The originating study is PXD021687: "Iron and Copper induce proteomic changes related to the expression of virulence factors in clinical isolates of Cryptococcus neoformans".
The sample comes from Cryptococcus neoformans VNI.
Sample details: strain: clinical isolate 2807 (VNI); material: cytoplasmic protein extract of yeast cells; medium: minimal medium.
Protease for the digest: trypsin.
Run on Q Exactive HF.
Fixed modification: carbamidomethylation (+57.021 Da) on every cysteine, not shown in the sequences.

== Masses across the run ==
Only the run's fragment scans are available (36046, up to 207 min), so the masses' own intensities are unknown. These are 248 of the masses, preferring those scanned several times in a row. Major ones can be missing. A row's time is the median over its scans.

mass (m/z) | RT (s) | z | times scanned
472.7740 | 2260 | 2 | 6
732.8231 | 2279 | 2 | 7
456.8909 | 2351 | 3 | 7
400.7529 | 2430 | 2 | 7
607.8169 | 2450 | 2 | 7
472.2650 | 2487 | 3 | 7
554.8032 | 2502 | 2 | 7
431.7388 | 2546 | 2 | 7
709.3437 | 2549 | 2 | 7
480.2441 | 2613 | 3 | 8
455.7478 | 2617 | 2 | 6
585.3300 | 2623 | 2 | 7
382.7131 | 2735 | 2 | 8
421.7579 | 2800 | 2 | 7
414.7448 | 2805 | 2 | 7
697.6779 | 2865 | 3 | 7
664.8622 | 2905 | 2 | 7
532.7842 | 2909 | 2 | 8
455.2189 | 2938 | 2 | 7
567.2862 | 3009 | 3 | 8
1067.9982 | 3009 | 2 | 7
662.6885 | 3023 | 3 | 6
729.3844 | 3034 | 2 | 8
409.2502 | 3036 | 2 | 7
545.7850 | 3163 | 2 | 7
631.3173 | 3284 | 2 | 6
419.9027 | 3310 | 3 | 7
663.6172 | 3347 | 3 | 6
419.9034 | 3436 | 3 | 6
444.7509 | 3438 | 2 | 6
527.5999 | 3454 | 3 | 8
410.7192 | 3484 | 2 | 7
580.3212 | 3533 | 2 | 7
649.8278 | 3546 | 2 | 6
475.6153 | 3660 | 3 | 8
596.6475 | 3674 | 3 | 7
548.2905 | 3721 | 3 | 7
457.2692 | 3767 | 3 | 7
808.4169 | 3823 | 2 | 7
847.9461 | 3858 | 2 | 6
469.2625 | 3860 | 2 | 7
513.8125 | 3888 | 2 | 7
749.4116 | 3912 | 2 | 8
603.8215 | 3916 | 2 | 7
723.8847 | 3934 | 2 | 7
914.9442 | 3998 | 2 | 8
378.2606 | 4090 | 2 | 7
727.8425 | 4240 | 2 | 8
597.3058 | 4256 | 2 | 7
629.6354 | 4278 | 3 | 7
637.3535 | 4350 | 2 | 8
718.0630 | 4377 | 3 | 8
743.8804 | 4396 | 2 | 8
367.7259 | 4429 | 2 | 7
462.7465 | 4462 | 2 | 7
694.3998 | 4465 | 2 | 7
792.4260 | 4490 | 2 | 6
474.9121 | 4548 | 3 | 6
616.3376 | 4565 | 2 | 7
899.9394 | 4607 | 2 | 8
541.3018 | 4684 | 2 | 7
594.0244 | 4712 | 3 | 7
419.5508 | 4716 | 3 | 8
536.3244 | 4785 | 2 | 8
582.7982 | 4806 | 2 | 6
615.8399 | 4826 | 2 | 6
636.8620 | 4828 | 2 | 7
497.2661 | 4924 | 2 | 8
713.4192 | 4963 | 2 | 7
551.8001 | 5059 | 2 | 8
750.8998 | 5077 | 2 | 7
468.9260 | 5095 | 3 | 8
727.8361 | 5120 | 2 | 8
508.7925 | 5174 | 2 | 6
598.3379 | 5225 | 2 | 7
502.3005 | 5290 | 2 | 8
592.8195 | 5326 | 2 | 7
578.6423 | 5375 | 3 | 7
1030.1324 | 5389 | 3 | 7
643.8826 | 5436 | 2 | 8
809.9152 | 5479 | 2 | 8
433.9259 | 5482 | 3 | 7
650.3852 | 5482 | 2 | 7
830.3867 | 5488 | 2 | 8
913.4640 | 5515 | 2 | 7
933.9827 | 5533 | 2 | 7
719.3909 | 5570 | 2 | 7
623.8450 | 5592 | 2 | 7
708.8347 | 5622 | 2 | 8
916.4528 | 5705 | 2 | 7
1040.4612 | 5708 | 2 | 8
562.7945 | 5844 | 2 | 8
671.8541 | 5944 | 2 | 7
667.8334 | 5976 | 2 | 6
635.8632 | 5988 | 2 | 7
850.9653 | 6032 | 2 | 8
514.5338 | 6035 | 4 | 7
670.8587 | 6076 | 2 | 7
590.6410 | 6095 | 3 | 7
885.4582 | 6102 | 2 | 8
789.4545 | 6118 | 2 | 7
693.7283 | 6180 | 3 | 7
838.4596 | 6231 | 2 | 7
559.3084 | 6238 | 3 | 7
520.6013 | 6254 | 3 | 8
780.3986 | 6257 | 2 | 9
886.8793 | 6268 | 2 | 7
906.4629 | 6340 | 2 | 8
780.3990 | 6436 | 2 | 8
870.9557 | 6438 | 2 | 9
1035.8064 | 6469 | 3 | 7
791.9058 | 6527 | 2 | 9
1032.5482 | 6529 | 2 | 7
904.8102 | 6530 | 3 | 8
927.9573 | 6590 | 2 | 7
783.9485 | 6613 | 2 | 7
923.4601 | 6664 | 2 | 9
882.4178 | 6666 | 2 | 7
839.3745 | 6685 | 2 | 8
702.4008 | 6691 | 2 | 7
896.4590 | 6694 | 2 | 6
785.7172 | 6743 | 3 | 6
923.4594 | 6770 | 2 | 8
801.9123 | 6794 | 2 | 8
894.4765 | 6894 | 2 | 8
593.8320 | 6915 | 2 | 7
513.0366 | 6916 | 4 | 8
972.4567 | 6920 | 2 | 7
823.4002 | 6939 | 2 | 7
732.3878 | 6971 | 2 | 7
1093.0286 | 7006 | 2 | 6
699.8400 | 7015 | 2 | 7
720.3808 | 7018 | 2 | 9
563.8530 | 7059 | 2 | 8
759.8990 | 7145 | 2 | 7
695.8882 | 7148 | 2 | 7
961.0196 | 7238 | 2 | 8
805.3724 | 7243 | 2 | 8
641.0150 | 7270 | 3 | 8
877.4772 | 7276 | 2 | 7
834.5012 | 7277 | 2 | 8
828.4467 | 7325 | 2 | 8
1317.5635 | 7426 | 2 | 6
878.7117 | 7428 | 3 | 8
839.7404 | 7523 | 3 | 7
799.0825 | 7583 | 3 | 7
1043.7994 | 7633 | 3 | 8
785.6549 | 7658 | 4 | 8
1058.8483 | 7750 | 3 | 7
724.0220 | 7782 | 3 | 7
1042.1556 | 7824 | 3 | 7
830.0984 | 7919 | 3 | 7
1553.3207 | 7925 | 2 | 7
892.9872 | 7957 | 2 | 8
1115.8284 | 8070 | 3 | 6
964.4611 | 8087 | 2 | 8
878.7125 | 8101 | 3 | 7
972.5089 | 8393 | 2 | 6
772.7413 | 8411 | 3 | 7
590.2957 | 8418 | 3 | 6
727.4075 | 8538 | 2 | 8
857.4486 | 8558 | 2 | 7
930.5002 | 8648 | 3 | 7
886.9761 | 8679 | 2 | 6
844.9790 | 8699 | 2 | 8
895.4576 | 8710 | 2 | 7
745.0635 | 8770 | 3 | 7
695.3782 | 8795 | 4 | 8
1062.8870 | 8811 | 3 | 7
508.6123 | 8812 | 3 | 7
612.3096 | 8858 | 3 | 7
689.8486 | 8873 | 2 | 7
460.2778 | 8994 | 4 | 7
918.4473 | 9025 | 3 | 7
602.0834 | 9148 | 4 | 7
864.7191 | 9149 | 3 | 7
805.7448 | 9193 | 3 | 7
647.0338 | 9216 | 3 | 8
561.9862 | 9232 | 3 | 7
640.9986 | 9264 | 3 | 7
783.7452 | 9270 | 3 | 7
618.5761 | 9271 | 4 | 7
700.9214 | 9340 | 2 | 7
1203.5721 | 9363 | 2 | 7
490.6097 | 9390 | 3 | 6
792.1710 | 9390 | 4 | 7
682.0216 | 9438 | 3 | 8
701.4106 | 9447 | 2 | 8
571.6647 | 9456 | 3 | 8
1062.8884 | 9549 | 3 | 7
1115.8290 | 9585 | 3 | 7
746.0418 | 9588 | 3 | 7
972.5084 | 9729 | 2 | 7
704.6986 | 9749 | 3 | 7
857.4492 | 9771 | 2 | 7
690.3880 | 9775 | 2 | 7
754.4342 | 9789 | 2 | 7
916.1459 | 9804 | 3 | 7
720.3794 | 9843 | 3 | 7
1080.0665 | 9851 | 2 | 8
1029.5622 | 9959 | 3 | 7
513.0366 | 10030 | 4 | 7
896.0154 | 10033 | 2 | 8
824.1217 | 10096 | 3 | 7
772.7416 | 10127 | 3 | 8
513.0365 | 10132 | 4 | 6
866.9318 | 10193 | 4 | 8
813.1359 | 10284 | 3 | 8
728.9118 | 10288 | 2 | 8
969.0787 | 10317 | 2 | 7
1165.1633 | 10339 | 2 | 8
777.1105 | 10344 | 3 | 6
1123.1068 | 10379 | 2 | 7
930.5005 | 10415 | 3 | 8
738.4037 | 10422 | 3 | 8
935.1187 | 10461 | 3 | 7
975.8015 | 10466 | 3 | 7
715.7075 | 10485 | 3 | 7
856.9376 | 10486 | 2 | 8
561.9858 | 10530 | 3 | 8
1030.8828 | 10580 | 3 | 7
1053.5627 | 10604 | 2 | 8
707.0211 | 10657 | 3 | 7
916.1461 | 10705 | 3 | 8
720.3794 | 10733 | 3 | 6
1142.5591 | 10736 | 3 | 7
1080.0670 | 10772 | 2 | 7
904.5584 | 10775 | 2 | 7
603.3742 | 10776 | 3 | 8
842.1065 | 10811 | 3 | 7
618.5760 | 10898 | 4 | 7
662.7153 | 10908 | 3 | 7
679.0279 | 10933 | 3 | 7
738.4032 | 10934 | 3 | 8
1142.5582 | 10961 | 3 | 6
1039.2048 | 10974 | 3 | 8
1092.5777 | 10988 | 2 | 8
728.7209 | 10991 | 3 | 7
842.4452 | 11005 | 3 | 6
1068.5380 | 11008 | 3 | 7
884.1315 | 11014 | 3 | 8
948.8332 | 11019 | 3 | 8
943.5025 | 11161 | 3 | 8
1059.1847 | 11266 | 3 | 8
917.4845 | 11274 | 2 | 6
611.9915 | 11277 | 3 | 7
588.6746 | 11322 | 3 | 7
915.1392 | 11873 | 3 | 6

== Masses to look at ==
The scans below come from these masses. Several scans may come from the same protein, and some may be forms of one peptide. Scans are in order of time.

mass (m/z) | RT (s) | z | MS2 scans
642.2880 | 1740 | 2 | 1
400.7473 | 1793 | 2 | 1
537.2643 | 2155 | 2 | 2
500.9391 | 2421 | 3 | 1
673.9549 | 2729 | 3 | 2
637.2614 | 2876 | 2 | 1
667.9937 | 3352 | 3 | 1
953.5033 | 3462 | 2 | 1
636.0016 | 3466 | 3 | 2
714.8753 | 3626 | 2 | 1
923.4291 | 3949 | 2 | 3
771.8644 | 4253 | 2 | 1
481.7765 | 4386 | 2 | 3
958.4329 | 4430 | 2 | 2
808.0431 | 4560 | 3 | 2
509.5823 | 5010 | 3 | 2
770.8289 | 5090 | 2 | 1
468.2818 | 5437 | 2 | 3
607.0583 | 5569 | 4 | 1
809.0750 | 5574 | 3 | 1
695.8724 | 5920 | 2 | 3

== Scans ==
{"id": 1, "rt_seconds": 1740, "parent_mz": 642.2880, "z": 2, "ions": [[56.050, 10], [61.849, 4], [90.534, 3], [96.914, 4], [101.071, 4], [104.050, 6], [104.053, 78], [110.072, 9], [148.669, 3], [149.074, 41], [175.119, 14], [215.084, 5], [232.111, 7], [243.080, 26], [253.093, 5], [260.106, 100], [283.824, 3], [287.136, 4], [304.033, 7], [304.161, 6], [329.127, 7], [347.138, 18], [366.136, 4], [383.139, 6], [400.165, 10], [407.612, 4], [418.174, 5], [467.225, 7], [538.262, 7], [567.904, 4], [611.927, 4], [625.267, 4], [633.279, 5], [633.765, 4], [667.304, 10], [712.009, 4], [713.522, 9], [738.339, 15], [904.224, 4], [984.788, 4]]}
Candidates: {"MQSAQAEAYER": "confident, 99%"}
Source protein: Glutamine-dependent NAD(+) synthetase (CNAG_01912, J9VV24)
Annotated peaks:
- 101.071: imm(Q)
- 104.053: imm(M)
- 175.119: y(1)
- 232.111: a(2)
- 243.080: b(2)-NH3
- 260.106: b(2)
- 287.136: y(2)-NH3
- 304.161: y(2)
- 329.127: b(3)-H2O
- 347.138: b(3)
- 400.165: b(4)-H2O
- 418.174: b(4)
- 467.225: y(3)
- 538.262: y(4)
- 633.279: prec-H2O^2+
- 667.304: y(5)
- 738.339: y(6)

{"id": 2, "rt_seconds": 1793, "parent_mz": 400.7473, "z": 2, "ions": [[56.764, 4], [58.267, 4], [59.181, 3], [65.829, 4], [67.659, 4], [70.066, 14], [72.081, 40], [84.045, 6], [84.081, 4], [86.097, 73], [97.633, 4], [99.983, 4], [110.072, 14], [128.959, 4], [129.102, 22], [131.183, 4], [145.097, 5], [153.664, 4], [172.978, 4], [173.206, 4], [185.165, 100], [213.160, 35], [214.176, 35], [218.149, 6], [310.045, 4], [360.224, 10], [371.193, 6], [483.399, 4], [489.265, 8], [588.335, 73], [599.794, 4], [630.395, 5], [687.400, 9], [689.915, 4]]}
Candidates: {"LVVEAAAK": "confident, 99%"}
Source protein: Glutamine-dependent NAD(+) synthetase (CNAG_01912, J9VV24)
Annotated peaks:
- 72.081: imm(V)
- 84.045: imm(E-H2O)
- 84.081: imm(K-NH3)
- 86.097: imm(L/I)
- 129.102: y(1)-H2O
- 185.165: a(2)
- 213.160: b(2)
- 218.149: y(2)
- 360.224: y(4)
- 371.193: int VEAA
- 489.265: y(5)
- 588.335: y(6)
- 687.400: y(7)

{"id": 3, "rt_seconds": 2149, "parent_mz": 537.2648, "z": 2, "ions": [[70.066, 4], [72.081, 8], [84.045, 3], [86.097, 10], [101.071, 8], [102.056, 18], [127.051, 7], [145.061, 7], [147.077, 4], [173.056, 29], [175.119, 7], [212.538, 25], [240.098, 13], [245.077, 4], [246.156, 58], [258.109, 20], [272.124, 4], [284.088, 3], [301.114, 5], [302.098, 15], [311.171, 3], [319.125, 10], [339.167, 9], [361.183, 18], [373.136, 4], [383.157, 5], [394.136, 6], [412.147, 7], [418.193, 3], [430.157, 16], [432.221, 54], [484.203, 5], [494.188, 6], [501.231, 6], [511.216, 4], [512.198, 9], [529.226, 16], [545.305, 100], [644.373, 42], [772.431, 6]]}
Candidates: {"GDEQVIADAR": "confident, 99%"}
Source protein: Glutamine-dependent NAD(+) synthetase (CNAG_01912, J9VV24)
Annotated peaks:
- 72.081: imm(V)
- 84.045: imm(E-H2O)
- 86.097: imm(L/I)
- 101.071: imm(Q)
- 102.056: imm(E)
- 145.061: a(2)
- 173.056: b(2)
- 175.119: y(1)
- 240.098: int EQ-H2O
- 245.077: int DE
- 246.156: y(2)
- 258.109: int EQ
- 284.088: b(3)-H2O
- 302.098: b(3)
- 361.183: y(3)
- 373.136: int DEQ
- 412.147: b(4)-H2O
- 430.157: b(4)
- 432.221: y(4)
- 501.231: a(5)
- 511.216: b(5)-H2O
- 512.198: b(5)-NH3
- 529.226: b(5)
- 545.305: y(5)
- 644.373: y(6)
- 772.431: y(7)

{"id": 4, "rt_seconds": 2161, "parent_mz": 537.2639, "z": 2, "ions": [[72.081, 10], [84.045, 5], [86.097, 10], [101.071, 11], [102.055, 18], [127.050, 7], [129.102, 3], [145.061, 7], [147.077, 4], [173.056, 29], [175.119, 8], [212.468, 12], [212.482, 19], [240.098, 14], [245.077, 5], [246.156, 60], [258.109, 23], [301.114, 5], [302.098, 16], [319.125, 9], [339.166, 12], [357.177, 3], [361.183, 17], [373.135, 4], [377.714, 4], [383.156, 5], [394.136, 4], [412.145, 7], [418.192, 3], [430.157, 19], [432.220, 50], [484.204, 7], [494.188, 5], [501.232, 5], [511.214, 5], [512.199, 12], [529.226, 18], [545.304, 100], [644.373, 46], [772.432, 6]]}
The same precursor as scan 3 and at about the same time. Recurring here: that scan's b(5), y(1), y(2), y(3), y(4), y(5), y(6) and y(7).
Candidates: {"GDEQVIADAR": "confident, 99%"}
Source protein: Glutamine-dependent NAD(+) synthetase (CNAG_01912, J9VV24)
Annotated peaks:
- 72.081: imm(V)
- 84.045: imm(E-H2O)
- 86.097: imm(L/I)
- 101.071: imm(Q)
- 102.055: imm(E)
- 145.061: a(2)
- 173.056: b(2)
- 175.119: y(1)
- 240.098: int EQ-H2O
- 245.077: int DE
- 246.156: y(2)
- 258.109: int EQ
- 302.098: b(3)
- 339.166: int EQV-H2O
- 357.177: int EQV
- 361.183: y(3)
- 373.135: int DEQ
- 377.714: y(7)-H2O^2+
- 412.145: b(4)-H2O
- 430.157: b(4)
- 432.220: y(4)
- 501.232: a(5)
- 511.214: b(5)-H2O
- 512.199: b(5)-NH3
- 529.226: b(5)
- 545.304: y(5)
- 644.373: y(6)
- 772.432: y(7)

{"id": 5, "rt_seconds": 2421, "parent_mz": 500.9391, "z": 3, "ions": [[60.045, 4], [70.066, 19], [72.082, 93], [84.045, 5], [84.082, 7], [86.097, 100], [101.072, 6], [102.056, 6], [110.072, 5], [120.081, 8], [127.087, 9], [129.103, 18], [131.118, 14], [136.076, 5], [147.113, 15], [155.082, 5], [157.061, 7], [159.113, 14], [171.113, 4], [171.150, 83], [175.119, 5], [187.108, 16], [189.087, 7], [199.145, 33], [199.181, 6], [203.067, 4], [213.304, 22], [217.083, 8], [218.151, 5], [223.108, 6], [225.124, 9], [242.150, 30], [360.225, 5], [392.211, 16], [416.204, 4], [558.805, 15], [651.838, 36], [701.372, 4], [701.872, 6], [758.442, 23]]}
Candidates: {"VVADTRLDGGEQIK": "fairly confident, 90%"}
Source protein: Glutamine-dependent NAD(+) synthetase (CNAG_01912, J9VV24)
Annotated peaks:
- 72.082: imm(V)
- 84.045: imm(E-H2O)
- 84.082: imm(K-NH3)
- 86.097: imm(L/I)
- 101.072: imm(Q)
- 102.056: imm(E)
- 129.103: y(1)-H2O
- 147.113: y(1)
- 171.113: int VA
- 171.150: a(2)
- 189.087: int DT-CO
- 199.145: b(2)
- 217.083: int DT
- 242.150: int QI
- 558.805: y(10)^2+
- 651.838: y(12)^2+
- 701.372: y(13)^2+
- 701.872: y(13)^2+ 13C

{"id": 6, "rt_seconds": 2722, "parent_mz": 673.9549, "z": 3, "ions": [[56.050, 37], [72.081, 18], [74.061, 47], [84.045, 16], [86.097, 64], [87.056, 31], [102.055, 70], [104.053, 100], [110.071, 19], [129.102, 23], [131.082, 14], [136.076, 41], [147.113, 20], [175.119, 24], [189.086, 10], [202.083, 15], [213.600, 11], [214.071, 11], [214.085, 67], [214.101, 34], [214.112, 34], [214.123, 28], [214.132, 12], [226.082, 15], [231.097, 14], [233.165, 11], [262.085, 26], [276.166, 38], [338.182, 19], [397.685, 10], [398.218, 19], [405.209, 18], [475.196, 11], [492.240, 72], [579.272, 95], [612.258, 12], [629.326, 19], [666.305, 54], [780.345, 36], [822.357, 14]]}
Candidates: {"IFHTCYMGTENSSSETR": "confident, 99%"}
Source protein: Glutamine-dependent NAD(+) synthetase (CNAG_01912, J9VV24)
Annotated peaks:
- 74.061: imm(T)
- 84.045: imm(E-H2O)
- 86.097: imm(L/I)
- 87.056: imm(N)
- 102.055: imm(E)
- 104.053: imm(M)
- 110.071: imm(H)
- 136.076: imm(Y)
- 175.119: y(1)
- 202.083: int NS
- 231.097: int TE
- 233.165: a(2)
- 262.085: int TC
- 276.166: y(2)
- 398.218: b(3)
- 405.209: y(3)
- 492.240: y(4)
- 579.272: y(5)
- 666.305: y(6)
- 780.345: y(7)
- 822.357: b(6)

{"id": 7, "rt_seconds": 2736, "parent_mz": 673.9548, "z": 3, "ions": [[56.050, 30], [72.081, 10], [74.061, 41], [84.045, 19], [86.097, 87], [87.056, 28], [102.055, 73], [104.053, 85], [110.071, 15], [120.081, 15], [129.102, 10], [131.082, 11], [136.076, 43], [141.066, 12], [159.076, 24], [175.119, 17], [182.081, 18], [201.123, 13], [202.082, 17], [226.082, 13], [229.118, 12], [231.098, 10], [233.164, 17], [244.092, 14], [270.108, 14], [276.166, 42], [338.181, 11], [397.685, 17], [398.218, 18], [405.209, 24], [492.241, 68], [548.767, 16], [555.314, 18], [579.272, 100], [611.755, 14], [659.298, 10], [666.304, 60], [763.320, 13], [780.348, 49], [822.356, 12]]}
Same precursor as scan 6 and at about the same time. Shared peaks include scan 6's b(6), y(1), y(2), y(3), y(4), y(5), y(6) and y(7).
Candidates: {"IFHTCYMGTENSSSETR": "confident, 99%"}
Source protein: Glutamine-dependent NAD(+) synthetase (CNAG_01912, J9VV24)
Annotated peaks:
- 74.061: imm(T)
- 84.045: imm(E-H2O)
- 86.097: imm(L/I)
- 87.056: imm(N)
- 102.055: imm(E)
- 104.053: imm(M)
- 110.071: imm(H)
- 120.081: imm(F)
- 131.082: int GT-CO
- 136.076: imm(Y)
- 141.066: int GT-H2O
- 159.076: int GT
- 175.119: y(1)
- 202.082: int NS
- 226.082: int EN-H2O
- 231.098: int TE
- 233.164: a(2)
- 244.092: int EN
- 276.166: y(2)
- 398.218: b(3)
- 405.209: y(3)
- 492.241: y(4)
- 579.272: y(5)
- 611.755: b(10)-H2O^2+
- 659.298: b(5)
- 666.304: y(6)
- 763.320: y(7)-NH3
- 780.348: y(7)
- 822.356: b(6)

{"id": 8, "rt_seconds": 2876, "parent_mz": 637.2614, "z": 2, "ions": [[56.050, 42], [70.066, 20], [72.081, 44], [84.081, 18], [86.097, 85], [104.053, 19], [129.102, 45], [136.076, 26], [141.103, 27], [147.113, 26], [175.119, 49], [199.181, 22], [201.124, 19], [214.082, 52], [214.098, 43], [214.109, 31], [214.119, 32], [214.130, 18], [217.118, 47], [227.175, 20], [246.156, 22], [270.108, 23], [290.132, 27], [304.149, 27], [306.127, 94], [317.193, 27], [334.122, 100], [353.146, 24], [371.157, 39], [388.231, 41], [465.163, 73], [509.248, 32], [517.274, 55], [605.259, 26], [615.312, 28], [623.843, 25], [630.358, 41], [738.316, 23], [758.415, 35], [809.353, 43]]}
Candidates: {"M[+15.9949]WMANDGNYR": "confident, 98%"}
Source protein: Glutamine-dependent NAD(+) synthetase (CNAG_01912, J9VV24)
Annotated peaks:
- 104.053: imm(M)
- 136.076: imm(Y)
- 175.119: y(1)
- 306.127: a(2)
- 334.122: b(2)
- 465.163: b(3)
- 509.248: y(4)
- 605.259: prec-CH4SO^2+
- 738.316: y(6)
- 809.353: y(7)

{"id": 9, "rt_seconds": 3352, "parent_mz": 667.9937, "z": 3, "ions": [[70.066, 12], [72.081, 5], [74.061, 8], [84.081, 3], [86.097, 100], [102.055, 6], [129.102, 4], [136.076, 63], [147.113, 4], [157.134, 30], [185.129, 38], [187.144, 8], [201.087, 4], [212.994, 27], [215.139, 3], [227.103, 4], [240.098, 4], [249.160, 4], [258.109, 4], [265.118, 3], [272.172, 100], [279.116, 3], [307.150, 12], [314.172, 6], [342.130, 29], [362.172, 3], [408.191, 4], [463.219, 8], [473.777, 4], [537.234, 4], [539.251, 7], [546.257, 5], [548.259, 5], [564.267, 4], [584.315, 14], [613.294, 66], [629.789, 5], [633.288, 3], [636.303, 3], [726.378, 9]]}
Candidates: {"RIANEPEDSTYIPEDPR": "fairly confident, 90%"}
Source protein: Glutamine-dependent NAD(+) synthetase (CNAG_01912, J9VV24)
Annotated peaks:
- 70.066: imm(P)
- 74.061: imm(T)
- 86.097: imm(L/I)
- 102.055: imm(E)
- 136.076: imm(Y)
- 157.134: int IA-CO
- 185.129: int IA
- 227.103: int EP
- 265.118: int TY
- 272.172: y(2)
- 307.150: y(5)^2+
- 342.130: int PED
- 463.219: b(8)^2+
- 548.259: b(10)-H2O^2+
- 584.315: b(5)
- 613.294: y(5)
- 629.789: b(11)-H2O^2+
- 726.378: y(6)

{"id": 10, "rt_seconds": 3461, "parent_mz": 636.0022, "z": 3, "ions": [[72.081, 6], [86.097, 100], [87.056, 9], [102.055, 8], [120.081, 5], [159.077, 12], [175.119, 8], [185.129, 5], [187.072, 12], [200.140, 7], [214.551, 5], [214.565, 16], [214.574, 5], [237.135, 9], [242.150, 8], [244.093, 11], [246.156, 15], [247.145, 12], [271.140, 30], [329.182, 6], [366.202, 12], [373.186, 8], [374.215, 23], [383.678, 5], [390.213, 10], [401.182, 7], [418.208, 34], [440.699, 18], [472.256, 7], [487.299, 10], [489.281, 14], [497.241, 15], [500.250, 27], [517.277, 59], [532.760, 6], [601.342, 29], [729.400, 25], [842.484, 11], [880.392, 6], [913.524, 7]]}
Candidates: {"VHGGTNAENLALQNIQAR": "confident, 99%"}
Source protein: Glutamine-dependent NAD(+) synthetase (CNAG_01912, J9VV24)
Annotated peaks:
- 72.081: imm(V)
- 86.097: imm(L/I)
- 87.056: imm(N)
- 102.055: imm(E)
- 159.077: int GT
- 175.119: y(1)
- 185.129: int LA
- 237.135: b(2)
- 242.150: int LQ
- 244.093: int EN
- 246.156: y(2)
- 374.215: y(3)
- 383.678: b(8)^2+
- 440.699: b(9)^2+
- 487.299: y(4)
- 497.241: b(10)^2+
- 532.760: b(11)^2+
- 601.342: y(5)
- 729.400: y(6)
- 842.484: y(7)
- 880.392: b(9)
- 913.524: y(8)

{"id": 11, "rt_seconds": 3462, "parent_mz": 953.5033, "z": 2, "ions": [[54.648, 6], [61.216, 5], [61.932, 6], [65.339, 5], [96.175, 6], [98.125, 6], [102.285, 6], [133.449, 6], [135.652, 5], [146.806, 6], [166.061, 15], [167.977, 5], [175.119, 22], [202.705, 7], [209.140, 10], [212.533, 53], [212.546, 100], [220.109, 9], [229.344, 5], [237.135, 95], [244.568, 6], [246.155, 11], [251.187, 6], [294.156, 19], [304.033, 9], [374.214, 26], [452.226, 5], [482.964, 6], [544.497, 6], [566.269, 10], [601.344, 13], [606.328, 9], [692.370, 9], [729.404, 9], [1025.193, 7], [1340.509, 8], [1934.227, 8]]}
The same neutral mass as scan 10, at another charge and at about the same time. Recurring here: scan 10's b(2), y(1), y(2), y(3), y(5) and y(6).
Candidates: {"VHGGTNAENLALQNIQAR": "fairly confident, 90%"}
Source protein: Glutamine-dependent NAD(+) synthetase (CNAG_01912, J9VV24)
Annotated peaks:
- 175.119: y(1)
- 209.140: a(2)
- 237.135: b(2)
- 246.155: y(2)
- 294.156: b(3)
- 374.214: y(3)
- 452.226: b(5)
- 566.269: b(6)
- 601.344: y(5)
- 729.404: y(6)

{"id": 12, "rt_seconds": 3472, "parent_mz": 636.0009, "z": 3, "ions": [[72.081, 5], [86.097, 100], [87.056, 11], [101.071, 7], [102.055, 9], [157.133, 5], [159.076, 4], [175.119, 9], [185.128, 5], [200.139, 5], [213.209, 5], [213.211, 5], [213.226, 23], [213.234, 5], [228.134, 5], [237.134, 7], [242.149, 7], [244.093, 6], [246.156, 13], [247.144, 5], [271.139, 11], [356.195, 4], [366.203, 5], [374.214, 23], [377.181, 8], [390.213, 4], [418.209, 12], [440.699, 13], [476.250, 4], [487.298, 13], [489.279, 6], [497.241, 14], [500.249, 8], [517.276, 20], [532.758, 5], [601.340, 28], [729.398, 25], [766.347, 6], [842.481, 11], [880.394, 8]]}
Same precursor as scan 10 and at about the same time. Recurring here: scan 10's b(11)^2+, y(1), y(2), y(3), y(4), y(5), y(6) and y(7).
Candidates: {"VHGGTNAENLALQNIQAR": "confident, 99%"}
Source protein: Glutamine-dependent NAD(+) synthetase (CNAG_01912, J9VV24)
Annotated peaks:
- 72.081: imm(V)
- 86.097: imm(L/I)
- 87.056: imm(N)
- 101.071: imm(Q)
- 102.055: imm(E)
- 157.133: int LA-CO
- 159.076: int GT
- 175.119: y(1)
- 185.128: int LA
- 200.139: int NL-CO
- 228.134: int NL
- 237.134: b(2)
- 242.149: int LQ
- 244.093: int EN
- 246.156: y(2)
- 356.195: int LQN
- 374.214: y(3)
- 440.699: b(9)^2+
- 487.298: y(4)
- 497.241: b(10)^2+
- 532.758: b(11)^2+
- 601.340: y(5)
- 729.398: y(6)
- 766.347: b(8)
- 842.481: y(7)
- 880.394: b(9)

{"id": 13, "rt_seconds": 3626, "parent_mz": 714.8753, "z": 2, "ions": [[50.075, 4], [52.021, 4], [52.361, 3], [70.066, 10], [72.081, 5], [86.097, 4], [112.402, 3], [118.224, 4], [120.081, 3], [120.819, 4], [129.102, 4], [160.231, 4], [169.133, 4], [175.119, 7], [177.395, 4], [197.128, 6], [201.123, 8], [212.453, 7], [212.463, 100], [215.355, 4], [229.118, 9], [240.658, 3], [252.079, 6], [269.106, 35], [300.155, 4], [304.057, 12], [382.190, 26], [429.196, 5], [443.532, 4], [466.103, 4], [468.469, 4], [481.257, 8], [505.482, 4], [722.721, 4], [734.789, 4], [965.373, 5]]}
Candidates: {"MHLVTVATCQLR": "fairly confident, 90%"}
Source protein: Glutamine-dependent NAD(+) synthetase (CNAG_01912, J9VV24)
Annotated peaks:
- 72.081: imm(V)
- 86.097: imm(L/I)
- 175.119: y(1)
- 269.106: b(2)
- 382.190: b(3)
- 481.257: b(4)

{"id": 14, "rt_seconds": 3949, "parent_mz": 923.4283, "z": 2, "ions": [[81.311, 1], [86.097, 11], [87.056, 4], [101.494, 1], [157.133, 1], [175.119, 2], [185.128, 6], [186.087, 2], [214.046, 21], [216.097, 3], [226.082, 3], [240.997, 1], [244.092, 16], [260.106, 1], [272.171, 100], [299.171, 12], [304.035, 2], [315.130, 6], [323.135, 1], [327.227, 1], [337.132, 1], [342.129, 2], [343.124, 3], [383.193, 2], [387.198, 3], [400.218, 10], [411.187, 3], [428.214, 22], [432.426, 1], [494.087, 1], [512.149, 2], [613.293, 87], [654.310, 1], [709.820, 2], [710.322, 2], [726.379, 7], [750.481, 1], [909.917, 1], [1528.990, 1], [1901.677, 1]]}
Compared with scan 9, the neutral mass is about 156.12 Da lighter. The peaks in common include that scan's y(2), y(5) and y(6).
Candidates: {"IANEPEDSTYIPEDPR": "confident, 99%"}
Source protein: Glutamine-dependent NAD(+) synthetase (CNAG_01912, J9VV24)
Annotated peaks:
- 86.097: imm(L/I)
- 87.056: imm(N)
- 157.133: a(2)
- 175.119: y(1)
- 185.128: b(2)
- 186.087: int AN
- 216.097: int NE-CO
- 226.082: int NE-H2O
- 244.092: int NE
- 272.171: y(2)
- 299.171: b(3)
- 315.130: int ANE
- 342.129: int PED
- 387.198: y(3)
- 400.218: a(4)
- 411.187: b(4)-NH3
- 428.214: b(4)
- 613.293: y(5)
- 654.310: b(6)
- 709.820: y(12)^2+
- 710.322: y(12)^2+ 13C
- 726.379: y(6)

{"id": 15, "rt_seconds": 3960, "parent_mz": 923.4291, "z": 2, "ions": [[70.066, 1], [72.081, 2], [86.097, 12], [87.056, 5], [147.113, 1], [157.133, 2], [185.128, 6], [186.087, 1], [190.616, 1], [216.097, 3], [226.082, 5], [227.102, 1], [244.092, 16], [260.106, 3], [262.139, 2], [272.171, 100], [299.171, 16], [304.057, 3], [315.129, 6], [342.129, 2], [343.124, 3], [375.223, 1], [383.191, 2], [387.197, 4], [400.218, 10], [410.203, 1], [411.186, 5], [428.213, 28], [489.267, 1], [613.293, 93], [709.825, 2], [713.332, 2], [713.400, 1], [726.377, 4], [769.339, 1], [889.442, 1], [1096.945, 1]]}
Same precursor as scan 14 and at about the same time. Shared peaks include scan 14's b(2), b(3), b(4), y(2), y(3), y(5), y(6) and y(12)^2+.
Candidates: {"IANEPEDSTYIPEDPR": "confident, 99%"}
Source protein: Glutamine-dependent NAD(+) synthetase (CNAG_01912, J9VV24)
Annotated peaks:
- 70.066: imm(P)
- 86.097: imm(L/I)
- 87.056: imm(N)
- 157.133: a(2)
- 185.128: b(2)
- 186.087: int AN
- 216.097: int NE-CO
- 226.082: int NE-H2O
- 227.102: int EP
- 244.092: int NE
- 272.171: y(2)
- 299.171: b(3)
- 315.129: int ANE
- 342.129: int PED
- 387.197: y(3)
- 400.218: a(4)
- 410.203: b(4)-H2O
- 411.186: b(4)-NH3
- 428.213: b(4)
- 613.293: y(5)
- 709.825: y(12)^2+
- 726.377: y(6)
- 769.339: b(7)
- 889.442: y(7)

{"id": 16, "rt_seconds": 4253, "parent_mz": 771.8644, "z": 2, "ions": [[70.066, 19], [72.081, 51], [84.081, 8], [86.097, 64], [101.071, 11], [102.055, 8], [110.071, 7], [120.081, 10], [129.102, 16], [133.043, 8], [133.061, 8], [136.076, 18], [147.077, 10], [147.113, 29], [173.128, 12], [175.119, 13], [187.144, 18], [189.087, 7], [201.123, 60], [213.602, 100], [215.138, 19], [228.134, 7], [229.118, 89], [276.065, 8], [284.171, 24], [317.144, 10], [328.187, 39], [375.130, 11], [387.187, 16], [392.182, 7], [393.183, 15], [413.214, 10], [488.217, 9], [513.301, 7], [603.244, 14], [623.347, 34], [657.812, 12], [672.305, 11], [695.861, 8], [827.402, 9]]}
Candidates: {"DIVCDIGM[+15.9949]PLEHK": "fairly confident, 90%"}
Source protein: Glutamine-dependent NAD(+) synthetase (CNAG_01912, J9VV24)
Annotated peaks:
- 70.066: imm(P)
- 72.081: imm(V)
- 84.081: imm(K-NH3)
- 86.097: imm(L/I)
- 102.055: imm(E)
- 110.071: imm(H)
- 129.102: y(1)-H2O
- 133.043: imm(C(cam))
- 147.113: y(1)
- 201.123: a(2)
- 229.118: b(2)
- 276.065: int CD
- 284.171: y(2)
- 328.187: b(3)
- 375.130: int VCD
- 413.214: y(3)
- 488.217: b(4)
- 603.244: b(5)
- 623.347: y(5)
- 657.812: y(11)^2+
- 827.402: y(7)

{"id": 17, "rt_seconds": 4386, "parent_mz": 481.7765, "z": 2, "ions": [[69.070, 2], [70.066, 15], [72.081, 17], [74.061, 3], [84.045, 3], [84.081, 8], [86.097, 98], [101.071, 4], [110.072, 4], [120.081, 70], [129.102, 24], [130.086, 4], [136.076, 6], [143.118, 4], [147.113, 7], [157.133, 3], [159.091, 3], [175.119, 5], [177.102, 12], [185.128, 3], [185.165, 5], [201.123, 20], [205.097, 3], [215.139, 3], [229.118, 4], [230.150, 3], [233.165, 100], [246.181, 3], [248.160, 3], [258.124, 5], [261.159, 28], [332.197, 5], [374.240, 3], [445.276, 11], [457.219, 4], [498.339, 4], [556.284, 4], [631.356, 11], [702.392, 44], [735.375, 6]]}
Candidates: {"FIAWAQVK": "confident, 99%"}
Source protein: Glutamine-dependent NAD(+) synthetase (CNAG_01912, J9VV24)
Annotated peaks:
- 72.081: imm(V)
- 84.045: imm(Q-NH3)
- 84.081: imm(K-NH3)
- 86.097: imm(L/I)
- 101.071: imm(Q)
- 120.081: imm(F)
- 129.102: y(1)-H2O
- 130.086: y(1)-NH3
- 147.113: y(1)
- 157.133: int IA-CO
- 159.091: imm(W)
- 185.128: int IA
- 233.165: a(2)
- 246.181: y(2)
- 258.124: int AW
- 261.159: b(2)
- 332.197: b(3)
- 374.240: y(3)
- 445.276: y(4)
- 457.219: int AWAQ
- 631.356: y(5)
- 702.392: y(6)

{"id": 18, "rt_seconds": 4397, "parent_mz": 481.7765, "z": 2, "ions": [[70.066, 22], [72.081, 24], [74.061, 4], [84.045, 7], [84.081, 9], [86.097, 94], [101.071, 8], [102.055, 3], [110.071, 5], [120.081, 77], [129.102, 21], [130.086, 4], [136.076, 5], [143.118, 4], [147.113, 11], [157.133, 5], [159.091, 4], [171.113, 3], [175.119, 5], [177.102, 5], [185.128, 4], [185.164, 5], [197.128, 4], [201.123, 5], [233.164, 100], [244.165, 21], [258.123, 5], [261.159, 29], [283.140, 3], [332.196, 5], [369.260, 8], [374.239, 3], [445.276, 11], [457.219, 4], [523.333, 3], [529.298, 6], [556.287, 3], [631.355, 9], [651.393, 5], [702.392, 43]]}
Same precursor as scan 17 and at about the same time. Shared peaks include scan 17's b(2), b(3), y(1), y(3), y(4), y(5) and y(6).
Candidates: {"FIAWAQVK": "confident, 99%"}
Source protein: Glutamine-dependent NAD(+) synthetase (CNAG_01912, J9VV24)
Annotated peaks:
- 72.081: imm(V)
- 84.045: imm(Q-NH3)
- 84.081: imm(K-NH3)
- 86.097: imm(L/I)
- 101.071: imm(Q)
- 120.081: imm(F)
- 129.102: y(1)-H2O
- 130.086: y(1)-NH3
- 147.113: y(1)
- 157.133: int IA-CO
- 159.091: imm(W)
- 185.128: int IA
- 233.164: a(2)
- 258.123: int AW
- 261.159: b(2)
- 332.196: b(3)
- 374.239: y(3)
- 445.276: y(4)
- 457.219: int AWAQ
- 631.355: y(5)
- 702.392: y(6)

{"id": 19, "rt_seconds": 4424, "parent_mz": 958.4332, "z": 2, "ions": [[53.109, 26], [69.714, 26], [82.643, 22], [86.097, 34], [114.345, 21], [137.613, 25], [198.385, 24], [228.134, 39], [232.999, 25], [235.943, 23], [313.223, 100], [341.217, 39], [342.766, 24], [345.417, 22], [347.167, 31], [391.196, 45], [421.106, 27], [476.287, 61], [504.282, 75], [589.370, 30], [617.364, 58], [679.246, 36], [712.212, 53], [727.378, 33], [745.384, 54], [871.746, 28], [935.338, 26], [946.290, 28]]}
Candidates: {"LGGIYLYSNQQGCDGDR": "fairly confident, 90%"}
Source protein: Glutamine-dependent NAD(+) synthetase (CNAG_01912, J9VV24)
Annotated peaks:
- 86.097: imm(L/I)
- 228.134: b(3)
- 313.223: a(4)
- 341.217: b(4)
- 347.167: y(3)
- 391.196: int GGIY
- 476.287: a(5)
- 504.282: b(5)
- 589.370: a(6)
- 617.364: b(6)
- 679.246: y(6)

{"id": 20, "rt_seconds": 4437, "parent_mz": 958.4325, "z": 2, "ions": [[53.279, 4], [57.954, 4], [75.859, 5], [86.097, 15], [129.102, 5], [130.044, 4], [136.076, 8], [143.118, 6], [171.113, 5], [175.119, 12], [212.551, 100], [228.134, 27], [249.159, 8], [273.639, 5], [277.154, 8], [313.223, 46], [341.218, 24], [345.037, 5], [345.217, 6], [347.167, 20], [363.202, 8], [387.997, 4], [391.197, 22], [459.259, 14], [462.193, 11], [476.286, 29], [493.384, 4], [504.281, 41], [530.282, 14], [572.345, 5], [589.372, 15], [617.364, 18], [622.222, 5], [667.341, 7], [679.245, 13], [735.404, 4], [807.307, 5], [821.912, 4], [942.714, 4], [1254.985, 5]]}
Same precursor as scan 19 and at about the same time. Recurring here: scan 19's b(3), b(4), b(5), b(6), y(3) and y(6).
Candidates: {"LGGIYLYSNQQGCDGDR": "confident, 99%"}
Source protein: Glutamine-dependent NAD(+) synthetase (CNAG_01912, J9VV24)
Annotated peaks:
- 86.097: imm(L/I)
- 136.076: imm(Y)
- 143.118: a(2)
- 171.113: b(2)
- 175.119: y(1)
- 228.134: b(3)
- 313.223: a(4)
- 341.218: b(4)
- 347.167: y(3)
- 391.197: int GGIY
- 462.193: y(4)
- 476.286: a(5)
- 504.281: b(5)
- 589.372: a(6)
- 617.364: b(6)
- 622.222: y(5)
- 679.245: y(6)
- 807.307: y(7)

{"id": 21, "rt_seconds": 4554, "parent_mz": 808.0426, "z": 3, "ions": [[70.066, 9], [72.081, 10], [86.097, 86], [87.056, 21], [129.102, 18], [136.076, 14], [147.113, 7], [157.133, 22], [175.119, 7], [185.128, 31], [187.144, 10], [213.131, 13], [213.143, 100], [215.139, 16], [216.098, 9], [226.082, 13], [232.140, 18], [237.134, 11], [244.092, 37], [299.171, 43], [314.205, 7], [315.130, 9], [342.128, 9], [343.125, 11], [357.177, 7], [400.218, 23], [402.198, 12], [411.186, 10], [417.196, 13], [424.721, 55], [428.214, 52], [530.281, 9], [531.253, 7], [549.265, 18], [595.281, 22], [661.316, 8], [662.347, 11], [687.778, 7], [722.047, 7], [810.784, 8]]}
Compared with scan 15, the neutral mass is about 576.26 Da heavier. Shared peaks include scan 15's b(2), b(3) and b(4).
Candidates: {"IANEPEDSTYIPEDPREFSGR": "fairly confident, 90%"}
Source protein: Glutamine-dependent NAD(+) synthetase (CNAG_01912, J9VV24)
Annotated peaks:
- 70.066: imm(P)
- 86.097: imm(L/I)
- 87.056: imm(N)
- 136.076: imm(Y)
- 157.133: a(2)
- 175.119: y(1)
- 185.128: b(2)
- 216.098: int NE-CO
- 226.082: int NE-H2O
- 232.140: y(2)
- 244.092: int NE
- 299.171: b(3)
- 315.130: int ANE
- 342.128: int PED
- 400.218: a(4)
- 411.186: b(4)-NH3
- 424.721: y(7)^2+
- 428.214: b(4)
- 595.281: y(5)

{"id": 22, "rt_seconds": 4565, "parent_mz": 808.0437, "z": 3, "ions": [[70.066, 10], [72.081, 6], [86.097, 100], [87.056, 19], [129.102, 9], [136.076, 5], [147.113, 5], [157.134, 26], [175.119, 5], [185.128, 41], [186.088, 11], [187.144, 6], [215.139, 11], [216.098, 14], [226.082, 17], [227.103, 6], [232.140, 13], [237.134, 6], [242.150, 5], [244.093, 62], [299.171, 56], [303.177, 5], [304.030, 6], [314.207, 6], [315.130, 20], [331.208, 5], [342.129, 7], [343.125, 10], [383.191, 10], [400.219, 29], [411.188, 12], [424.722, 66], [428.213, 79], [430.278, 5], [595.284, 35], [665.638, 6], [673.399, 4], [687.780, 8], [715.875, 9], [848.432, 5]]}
The same precursor as scan 21 and at about the same time. Shared peaks include scan 21's b(2), b(3), b(4), y(1), y(2), y(5) and y(7)^2+.
Candidates: {"IANEPEDSTYIPEDPREFSGR": "fairly confident, 90%"}
Source protein: Glutamine-dependent NAD(+) synthetase (CNAG_01912, J9VV24)
Annotated peaks:
- 70.066: imm(P)
- 86.097: imm(L/I)
- 87.056: imm(N)
- 136.076: imm(Y)
- 157.134: a(2)
- 175.119: y(1)
- 185.128: b(2)
- 186.088: int AN
- 216.098: int NE-CO
- 226.082: int NE-H2O
- 227.103: int EP
- 232.140: y(2)
- 244.093: int NE
- 299.171: b(3)
- 315.130: int ANE
- 342.129: int PED
- 400.219: a(4)
- 411.188: b(4)-NH3
- 424.722: y(7)^2+
- 428.213: b(4)
- 595.284: y(5)
- 848.432: y(7)

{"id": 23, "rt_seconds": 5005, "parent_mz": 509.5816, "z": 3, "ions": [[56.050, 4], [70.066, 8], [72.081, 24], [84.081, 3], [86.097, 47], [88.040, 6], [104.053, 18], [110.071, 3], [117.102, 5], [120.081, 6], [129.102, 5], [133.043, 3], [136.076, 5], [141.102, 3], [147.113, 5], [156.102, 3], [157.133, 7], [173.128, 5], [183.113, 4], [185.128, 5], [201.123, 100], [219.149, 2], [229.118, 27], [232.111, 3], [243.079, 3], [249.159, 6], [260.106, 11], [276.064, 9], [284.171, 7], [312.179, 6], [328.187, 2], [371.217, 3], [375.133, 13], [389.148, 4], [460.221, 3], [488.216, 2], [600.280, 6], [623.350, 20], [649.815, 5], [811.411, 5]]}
Against scan 16, this peptide measures about 15.99 Da lighter. Shared peaks include that scan's b(2), b(3), b(4), y(1), y(2) and y(5). Moved by the same mass, divided by the ion's charge: that scan's y(7) to 811.411, y(11)^2+ to 649.815.
Candidates: {"DIVCDIGMPLEHK": "confident, 99%"}
Source protein: Glutamine-dependent NAD(+) synthetase (CNAG_01912, J9VV24)
Annotated peaks:
- 70.066: imm(P)
- 72.081: imm(V)
- 84.081: imm(K-NH3)
- 86.097: imm(L/I)
- 88.040: a(1)
- 104.053: imm(M)
- 110.071: imm(H)
- 129.102: y(1)-H2O
- 133.043: imm(C(cam))
- 147.113: y(1)
- 201.123: a(2)
- 229.118: b(2)
- 232.111: int VC-CO
- 260.106: int VC
- 276.064: int CD
- 284.171: y(2)
- 312.179: y(5)^2+
- 328.187: b(3)
- 375.133: int VCD
- 389.148: int CDI
- 460.221: a(4)
- 488.216: b(4)
- 600.280: y(10)^2+
- 623.350: y(5)
- 649.815: y(11)^2+
- 811.411: y(7)

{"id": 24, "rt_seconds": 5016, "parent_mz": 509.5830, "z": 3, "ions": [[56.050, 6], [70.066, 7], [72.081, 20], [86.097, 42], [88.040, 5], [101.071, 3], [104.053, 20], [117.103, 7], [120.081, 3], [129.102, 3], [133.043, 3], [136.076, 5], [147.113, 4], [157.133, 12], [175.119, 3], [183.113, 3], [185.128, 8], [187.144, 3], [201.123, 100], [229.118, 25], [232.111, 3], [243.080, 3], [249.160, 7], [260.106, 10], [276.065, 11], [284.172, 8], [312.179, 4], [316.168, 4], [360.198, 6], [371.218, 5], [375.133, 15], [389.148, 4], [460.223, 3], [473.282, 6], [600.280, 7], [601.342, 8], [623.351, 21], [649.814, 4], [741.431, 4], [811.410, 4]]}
Same precursor as scan 23 and at about the same time. Recurring here: scan 23's b(2), y(1), y(2), y(5), y(5)^2+, y(7), y(10)^2+ and y(11)^2+.
Candidates: {"DIVCDIGMPLEHK": "confident, 99%"}
Source protein: Glutamine-dependent NAD(+) synthetase (CNAG_01912, J9VV24)
Annotated peaks:
- 70.066: imm(P)
- 72.081: imm(V)
- 86.097: imm(L/I)
- 88.040: a(1)
- 104.053: imm(M)
- 129.102: y(1)-H2O
- 133.043: imm(C(cam))
- 147.113: y(1)
- 201.123: a(2)
- 229.118: b(2)
- 232.111: int VC-CO
- 260.106: int VC
- 276.065: int CD
- 284.172: y(2)
- 312.179: y(5)^2+
- 375.133: int VCD
- 389.148: int CDI
- 600.280: y(10)^2+
- 623.351: y(5)
- 649.814: y(11)^2+
- 811.410: y(7)

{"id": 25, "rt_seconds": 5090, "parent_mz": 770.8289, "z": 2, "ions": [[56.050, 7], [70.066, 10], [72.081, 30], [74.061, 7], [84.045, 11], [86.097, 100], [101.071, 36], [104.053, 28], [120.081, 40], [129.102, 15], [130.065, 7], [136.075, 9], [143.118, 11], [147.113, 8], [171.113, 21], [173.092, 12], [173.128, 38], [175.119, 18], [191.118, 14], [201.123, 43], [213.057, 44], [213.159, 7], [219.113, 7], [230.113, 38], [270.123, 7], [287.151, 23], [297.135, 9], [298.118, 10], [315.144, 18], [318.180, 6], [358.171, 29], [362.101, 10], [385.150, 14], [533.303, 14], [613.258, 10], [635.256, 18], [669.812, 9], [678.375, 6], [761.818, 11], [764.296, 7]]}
Candidates: {"QWSLDFEGNCER": "fairly confident, 90%"}
Source protein: Glutamine-dependent NAD(+) synthetase (CNAG_01912, J9VV24)
Annotated peaks:
- 84.045: imm(E-H2O)
- 86.097: imm(L/I)
- 101.071: a(1)
- 120.081: imm(F)
- 173.128: int SL-CO
- 175.119: y(1)
- 201.123: int SL
- 287.151: a(2)
- 297.135: b(2)-H2O
- 298.118: b(2)-NH3
- 315.144: b(2)
- 385.150: b(3)-NH3
- 613.258: b(5)-NH3
- 635.256: y(5)
- 761.818: prec-H2O^2+
- 764.296: y(6)

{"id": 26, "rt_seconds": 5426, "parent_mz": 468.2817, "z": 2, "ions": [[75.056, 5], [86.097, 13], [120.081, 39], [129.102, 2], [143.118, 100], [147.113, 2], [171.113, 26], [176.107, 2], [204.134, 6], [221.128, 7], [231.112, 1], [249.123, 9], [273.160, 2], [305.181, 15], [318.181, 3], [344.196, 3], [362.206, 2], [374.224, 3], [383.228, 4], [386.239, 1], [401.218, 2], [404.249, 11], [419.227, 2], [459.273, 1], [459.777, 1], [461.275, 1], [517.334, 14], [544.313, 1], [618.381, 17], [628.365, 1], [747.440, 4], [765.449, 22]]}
Candidates: {"GIFTLVTGK": "confident, 99%"}
Source protein: Glutamine-dependent NAD(+) synthetase (CNAG_01912, J9VV24)
Annotated peaks:
- 86.097: imm(L/I)
- 120.081: imm(F)
- 129.102: y(1)-H2O
- 143.118: a(2)
- 147.113: y(1)
- 171.113: b(2)
- 204.134: y(2)
- 221.128: int FT-CO
- 231.112: int FT-H2O
- 249.123: int FT
- 305.181: y(3)
- 318.181: b(3)
- 344.196: int IFT-H2O
- 362.206: int IFT
- 374.224: y(7)-H2O^2+
- 383.228: y(7)^2+
- 386.239: y(4)-H2O
- 401.218: b(4)-H2O
- 404.249: y(4)
- 419.227: b(4)
- 459.273: prec-H2O^2+
- 459.777: prec-H2O^2+ 13C
- 461.275: int FTLV
- 517.334: y(5)
- 618.381: y(6)
- 747.440: y(7)-H2O
- 765.449: y(7)

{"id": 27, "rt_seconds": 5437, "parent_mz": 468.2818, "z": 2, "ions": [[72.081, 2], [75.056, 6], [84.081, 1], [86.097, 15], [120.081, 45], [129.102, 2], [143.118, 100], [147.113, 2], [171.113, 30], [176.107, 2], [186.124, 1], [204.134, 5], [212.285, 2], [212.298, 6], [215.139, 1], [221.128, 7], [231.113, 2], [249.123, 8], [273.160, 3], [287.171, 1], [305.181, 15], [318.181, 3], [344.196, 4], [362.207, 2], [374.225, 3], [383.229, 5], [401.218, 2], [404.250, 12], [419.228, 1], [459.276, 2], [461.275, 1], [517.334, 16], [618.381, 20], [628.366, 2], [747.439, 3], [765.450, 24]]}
The same precursor as scan 26 and at about the same time. Shared peaks include that scan's y(1), y(2), y(3), y(4), y(5), y(6), y(7) and y(7)^2+.
Candidates: {"GIFTLVTGK": "confident, 99%"}
Source protein: Glutamine-dependent NAD(+) synthetase (CNAG_01912, J9VV24)
Annotated peaks:
- 72.081: imm(V)
- 84.081: imm(K-NH3)
- 86.097: imm(L/I)
- 120.081: imm(F)
- 129.102: y(1)-H2O
- 143.118: a(2)
- 147.113: y(1)
- 171.113: b(2)
- 186.124: y(2)-H2O
- 204.134: y(2)
- 215.139: int TL
- 221.128: int FT-CO
- 231.113: int FT-H2O
- 249.123: int FT
- 287.171: y(3)-H2O
- 305.181: y(3)
- 318.181: b(3)
- 344.196: int IFT-H2O
- 362.207: int IFT
- 374.225: y(7)-H2O^2+
- 383.229: y(7)^2+
- 401.218: b(4)-H2O
- 404.250: y(4)
- 419.228: b(4)
- 459.276: prec-H2O^2+
- 461.275: int FTLV
- 517.334: y(5)
- 618.381: y(6)
- 747.439: y(7)-H2O
- 765.450: y(7)

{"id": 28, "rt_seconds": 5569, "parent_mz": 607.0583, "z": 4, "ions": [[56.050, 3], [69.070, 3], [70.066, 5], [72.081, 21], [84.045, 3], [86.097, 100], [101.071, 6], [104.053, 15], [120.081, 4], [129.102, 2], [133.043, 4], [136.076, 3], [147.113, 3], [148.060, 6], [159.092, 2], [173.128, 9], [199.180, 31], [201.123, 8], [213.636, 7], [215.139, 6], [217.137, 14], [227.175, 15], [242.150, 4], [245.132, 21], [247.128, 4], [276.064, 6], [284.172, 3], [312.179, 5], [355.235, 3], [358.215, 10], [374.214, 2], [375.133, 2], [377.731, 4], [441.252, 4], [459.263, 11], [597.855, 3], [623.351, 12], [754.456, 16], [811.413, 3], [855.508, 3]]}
Against scan 24, the neutral mass is about 898.48 Da heavier. The peaks in common include that scan's y(1), y(2), y(5), y(5)^2+ and y(7).
Candidates: {"ILQSEEAKDIVCDIGMPLEHK": "fairly confident, 90%"}
Source protein: Glutamine-dependent NAD(+) synthetase (CNAG_01912, J9VV24)
Annotated peaks:
- 70.066: imm(P)
- 72.081: imm(V)
- 84.045: imm(E-H2O)
- 86.097: imm(L/I)
- 101.071: imm(Q)
- 104.053: imm(M)
- 129.102: y(1)-H2O
- 133.043: imm(C(cam))
- 147.113: y(1)
- 199.180: a(2)
- 227.175: b(2)
- 242.150: int LQ
- 276.064: int CD
- 284.172: y(2)
- 312.179: y(5)^2+
- 355.235: b(3)
- 375.133: int VCD
- 623.351: y(5)
- 811.413: y(7)
Apparently also in the isolation window: MLLTPVAIAAGR, 2+, precursor 606.86. Ions: b(2) 245.132, b(3) 358.215, y(4) 374.214, b(4) 459.263, y(8) 754.456, y(9) 855.508

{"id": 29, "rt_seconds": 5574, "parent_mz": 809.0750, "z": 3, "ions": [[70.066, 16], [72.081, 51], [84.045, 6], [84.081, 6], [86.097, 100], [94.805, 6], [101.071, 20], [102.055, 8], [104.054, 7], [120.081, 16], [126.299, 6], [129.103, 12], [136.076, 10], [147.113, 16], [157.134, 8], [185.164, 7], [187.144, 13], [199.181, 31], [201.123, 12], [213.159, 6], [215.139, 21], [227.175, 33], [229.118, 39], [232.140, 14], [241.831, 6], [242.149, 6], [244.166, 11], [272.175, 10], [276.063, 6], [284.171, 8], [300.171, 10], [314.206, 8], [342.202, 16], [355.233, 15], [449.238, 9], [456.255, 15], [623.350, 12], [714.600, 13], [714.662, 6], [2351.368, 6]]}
The same neutral mass as scan 28, in a different charge state and at about the same time. Shared peaks include that scan's b(2), b(3), y(1), y(2) and y(5).
Candidates: {"ILQSEEAKDIVCDIGMPLEHK": "fairly confident, 90%"}
Source protein: Glutamine-dependent NAD(+) synthetase (CNAG_01912, J9VV24)
Annotated peaks:
- 70.066: imm(P)
- 72.081: imm(V)
- 84.045: imm(E-H2O)
- 84.081: imm(K-NH3)
- 86.097: imm(L/I)
- 101.071: imm(Q)
- 102.055: imm(E)
- 104.054: imm(M)
- 129.103: y(1)-H2O
- 147.113: y(1)
- 185.164: int IV-CO
- 199.181: a(2)
- 201.123: int DI-CO
- 213.159: int IV
- 227.175: b(2)
- 229.118: int DI
- 242.149: int LQ
- 276.063: int CD
- 284.171: y(2)
- 355.233: b(3)
- 623.350: y(5)

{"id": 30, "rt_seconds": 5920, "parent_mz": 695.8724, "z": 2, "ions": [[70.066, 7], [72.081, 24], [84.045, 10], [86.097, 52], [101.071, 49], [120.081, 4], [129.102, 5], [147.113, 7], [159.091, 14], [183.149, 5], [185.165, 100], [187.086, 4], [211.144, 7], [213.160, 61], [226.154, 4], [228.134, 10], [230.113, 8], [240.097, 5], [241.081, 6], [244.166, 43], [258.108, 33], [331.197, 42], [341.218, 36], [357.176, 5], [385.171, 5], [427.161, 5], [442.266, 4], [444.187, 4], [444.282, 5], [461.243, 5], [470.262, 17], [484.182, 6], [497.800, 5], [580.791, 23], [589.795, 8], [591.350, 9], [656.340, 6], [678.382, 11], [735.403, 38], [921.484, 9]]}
Candidates: {"LVQEWGSFLSPK": "confident, 99%"}
Source protein: Glutamine-dependent NAD(+) synthetase (CNAG_01912, J9VV24)
Annotated peaks:
- 70.066: imm(P)
- 72.081: imm(V)
- 84.045: imm(E-H2O)
- 86.097: imm(L/I)
- 101.071: imm(Q)
- 120.081: imm(F)
- 129.102: y(1)-H2O
- 147.113: y(1)
- 159.091: imm(W)
- 185.165: a(2)
- 213.160: b(2)
- 226.154: y(2)-H2O
- 228.134: int VQ
- 230.113: int QE-CO
- 240.097: int QE-H2O
- 244.166: y(2)
- 258.108: int QE
- 331.197: y(3)
- 341.218: b(3)
- 357.176: int VQE
- 442.266: a(4)
- 444.187: int QEW
- 444.282: y(4)
- 461.243: y(8)^2+
- 470.262: b(4)
- 580.791: y(10)-H2O^2+
- 589.795: y(10)^2+
- 591.350: y(5)
- 656.340: b(5)
- 678.382: y(6)
- 735.403: y(7)
- 921.484: y(8)

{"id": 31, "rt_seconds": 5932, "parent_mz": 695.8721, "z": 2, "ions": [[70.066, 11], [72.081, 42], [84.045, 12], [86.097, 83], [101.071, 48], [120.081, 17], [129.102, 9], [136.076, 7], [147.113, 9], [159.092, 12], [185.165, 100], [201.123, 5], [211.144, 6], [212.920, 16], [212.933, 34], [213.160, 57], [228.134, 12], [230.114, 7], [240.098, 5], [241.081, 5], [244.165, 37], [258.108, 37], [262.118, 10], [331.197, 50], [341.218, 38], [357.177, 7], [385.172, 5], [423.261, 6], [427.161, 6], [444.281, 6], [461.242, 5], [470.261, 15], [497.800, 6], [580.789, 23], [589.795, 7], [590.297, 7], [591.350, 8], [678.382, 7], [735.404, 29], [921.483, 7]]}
The same precursor as scan 30 and at about the same time. Shared peaks include scan 30's y(3), y(4), y(5), y(6), y(7), y(8), y(8)^2+ and y(10)^2+.
Candidates: {"LVQEWGSFLSPK": "confident, 99%"}
Source protein: Glutamine-dependent NAD(+) synthetase (CNAG_01912, J9VV24)
Annotated peaks:
- 70.066: imm(P)
- 72.081: imm(V)
- 84.045: imm(E-H2O)
- 86.097: imm(L/I)
- 101.071: imm(Q)
- 120.081: imm(F)
- 129.102: y(1)-H2O
- 147.113: y(1)
- 159.092: imm(W)
- 185.165: a(2)
- 201.123: int LS
- 213.160: b(2)
- 228.134: int VQ
- 230.114: int QE-CO
- 240.098: int QE-H2O
- 244.165: y(2)
- 258.108: int QE
- 331.197: y(3)
- 341.218: b(3)
- 357.177: int VQE
- 444.281: y(4)
- 461.242: y(8)^2+
- 470.261: b(4)
- 580.789: y(10)-H2O^2+
- 589.795: y(10)^2+
- 590.297: y(10)^2+ 13C
- 591.350: y(5)
- 678.382: y(6)
- 735.404: y(7)
- 921.483: y(8)

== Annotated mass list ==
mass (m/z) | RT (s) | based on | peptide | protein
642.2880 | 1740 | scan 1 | MQSAQAEAYER | Glutamine-dependent NAD(+) synthetase (J9VV24)
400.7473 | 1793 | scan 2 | LVVEAAAK | Glutamine-dependent NAD(+) synthetase (J9VV24)
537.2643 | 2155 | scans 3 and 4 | GDEQVIADAR | Glutamine-dependent NAD(+) synthetase (J9VV24)
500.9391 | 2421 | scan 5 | VVADTRLDGGEQIK | Glutamine-dependent NAD(+) synthetase (J9VV24)
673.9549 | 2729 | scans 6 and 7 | IFHTCYMGTENSSSETR | Glutamine-dependent NAD(+) synthetase (J9VV24)
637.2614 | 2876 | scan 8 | M[+15.9949]WMANDGNYR | Glutamine-dependent NAD(+) synthetase (J9VV24)
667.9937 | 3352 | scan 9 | RIANEPEDSTYIPEDPR | Glutamine-dependent NAD(+) synthetase (J9VV24)
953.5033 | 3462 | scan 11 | VHGGTNAENLALQNIQAR | Glutamine-dependent NAD(+) synthetase (J9VV24)
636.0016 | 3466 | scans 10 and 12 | VHGGTNAENLALQNIQAR | Glutamine-dependent NAD(+) synthetase (J9VV24)
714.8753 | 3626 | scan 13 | MHLVTVATCQLR | Glutamine-dependent NAD(+) synthetase (J9VV24)
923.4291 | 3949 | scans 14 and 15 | IANEPEDSTYIPEDPR | Glutamine-dependent NAD(+) synthetase (J9VV24)
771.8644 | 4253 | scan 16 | DIVCDIGM[+15.9949]PLEHK | Glutamine-dependent NAD(+) synthetase (J9VV24)
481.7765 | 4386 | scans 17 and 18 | FIAWAQVK | Glutamine-dependent NAD(+) synthetase (J9VV24)
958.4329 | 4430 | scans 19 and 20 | LGGIYLYSNQQGCDGDR | Glutamine-dependent NAD(+) synthetase (J9VV24)
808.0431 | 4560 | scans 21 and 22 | IANEPEDSTYIPEDPREFSGR | Glutamine-dependent NAD(+) synthetase (J9VV24)
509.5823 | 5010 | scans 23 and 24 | DIVCDIGMPLEHK | Glutamine-dependent NAD(+) synthetase (J9VV24)
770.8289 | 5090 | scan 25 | QWSLDFEGNCER | Glutamine-dependent NAD(+) synthetase (J9VV24)
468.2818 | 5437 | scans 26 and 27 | GIFTLVTGK | Glutamine-dependent NAD(+) synthetase (J9VV24)
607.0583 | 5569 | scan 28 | ILQSEEAKDIVCDIGMPLEHK | Glutamine-dependent NAD(+) synthetase (J9VV24)
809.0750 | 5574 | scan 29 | ILQSEEAKDIVCDIGMPLEHK | Glutamine-dependent NAD(+) synthetase (J9VV24)
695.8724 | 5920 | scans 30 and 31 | LVQEWGSFLSPK | Glutamine-dependent NAD(+) synthetase (J9VV24)

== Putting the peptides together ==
- Scans 1, 2, 3, 4, 5, 6, 7, 8, 9, 10, 11, 12, 13, 14, 15, 16, 17, 18, 19, 20, 21, 22, 23, 24, 25, 26, 27, 28, 29, 30 and 31: 18 peptides of Glutamine-dependent NAD(+) synthetase (CNAG_01912, J9VV24). These scans cover residues 1-24, 72-92, 114-123, 222-238, 288-312, 376-432, 460-468, 474-491, 554-561 and 623-634 of its 713 residues.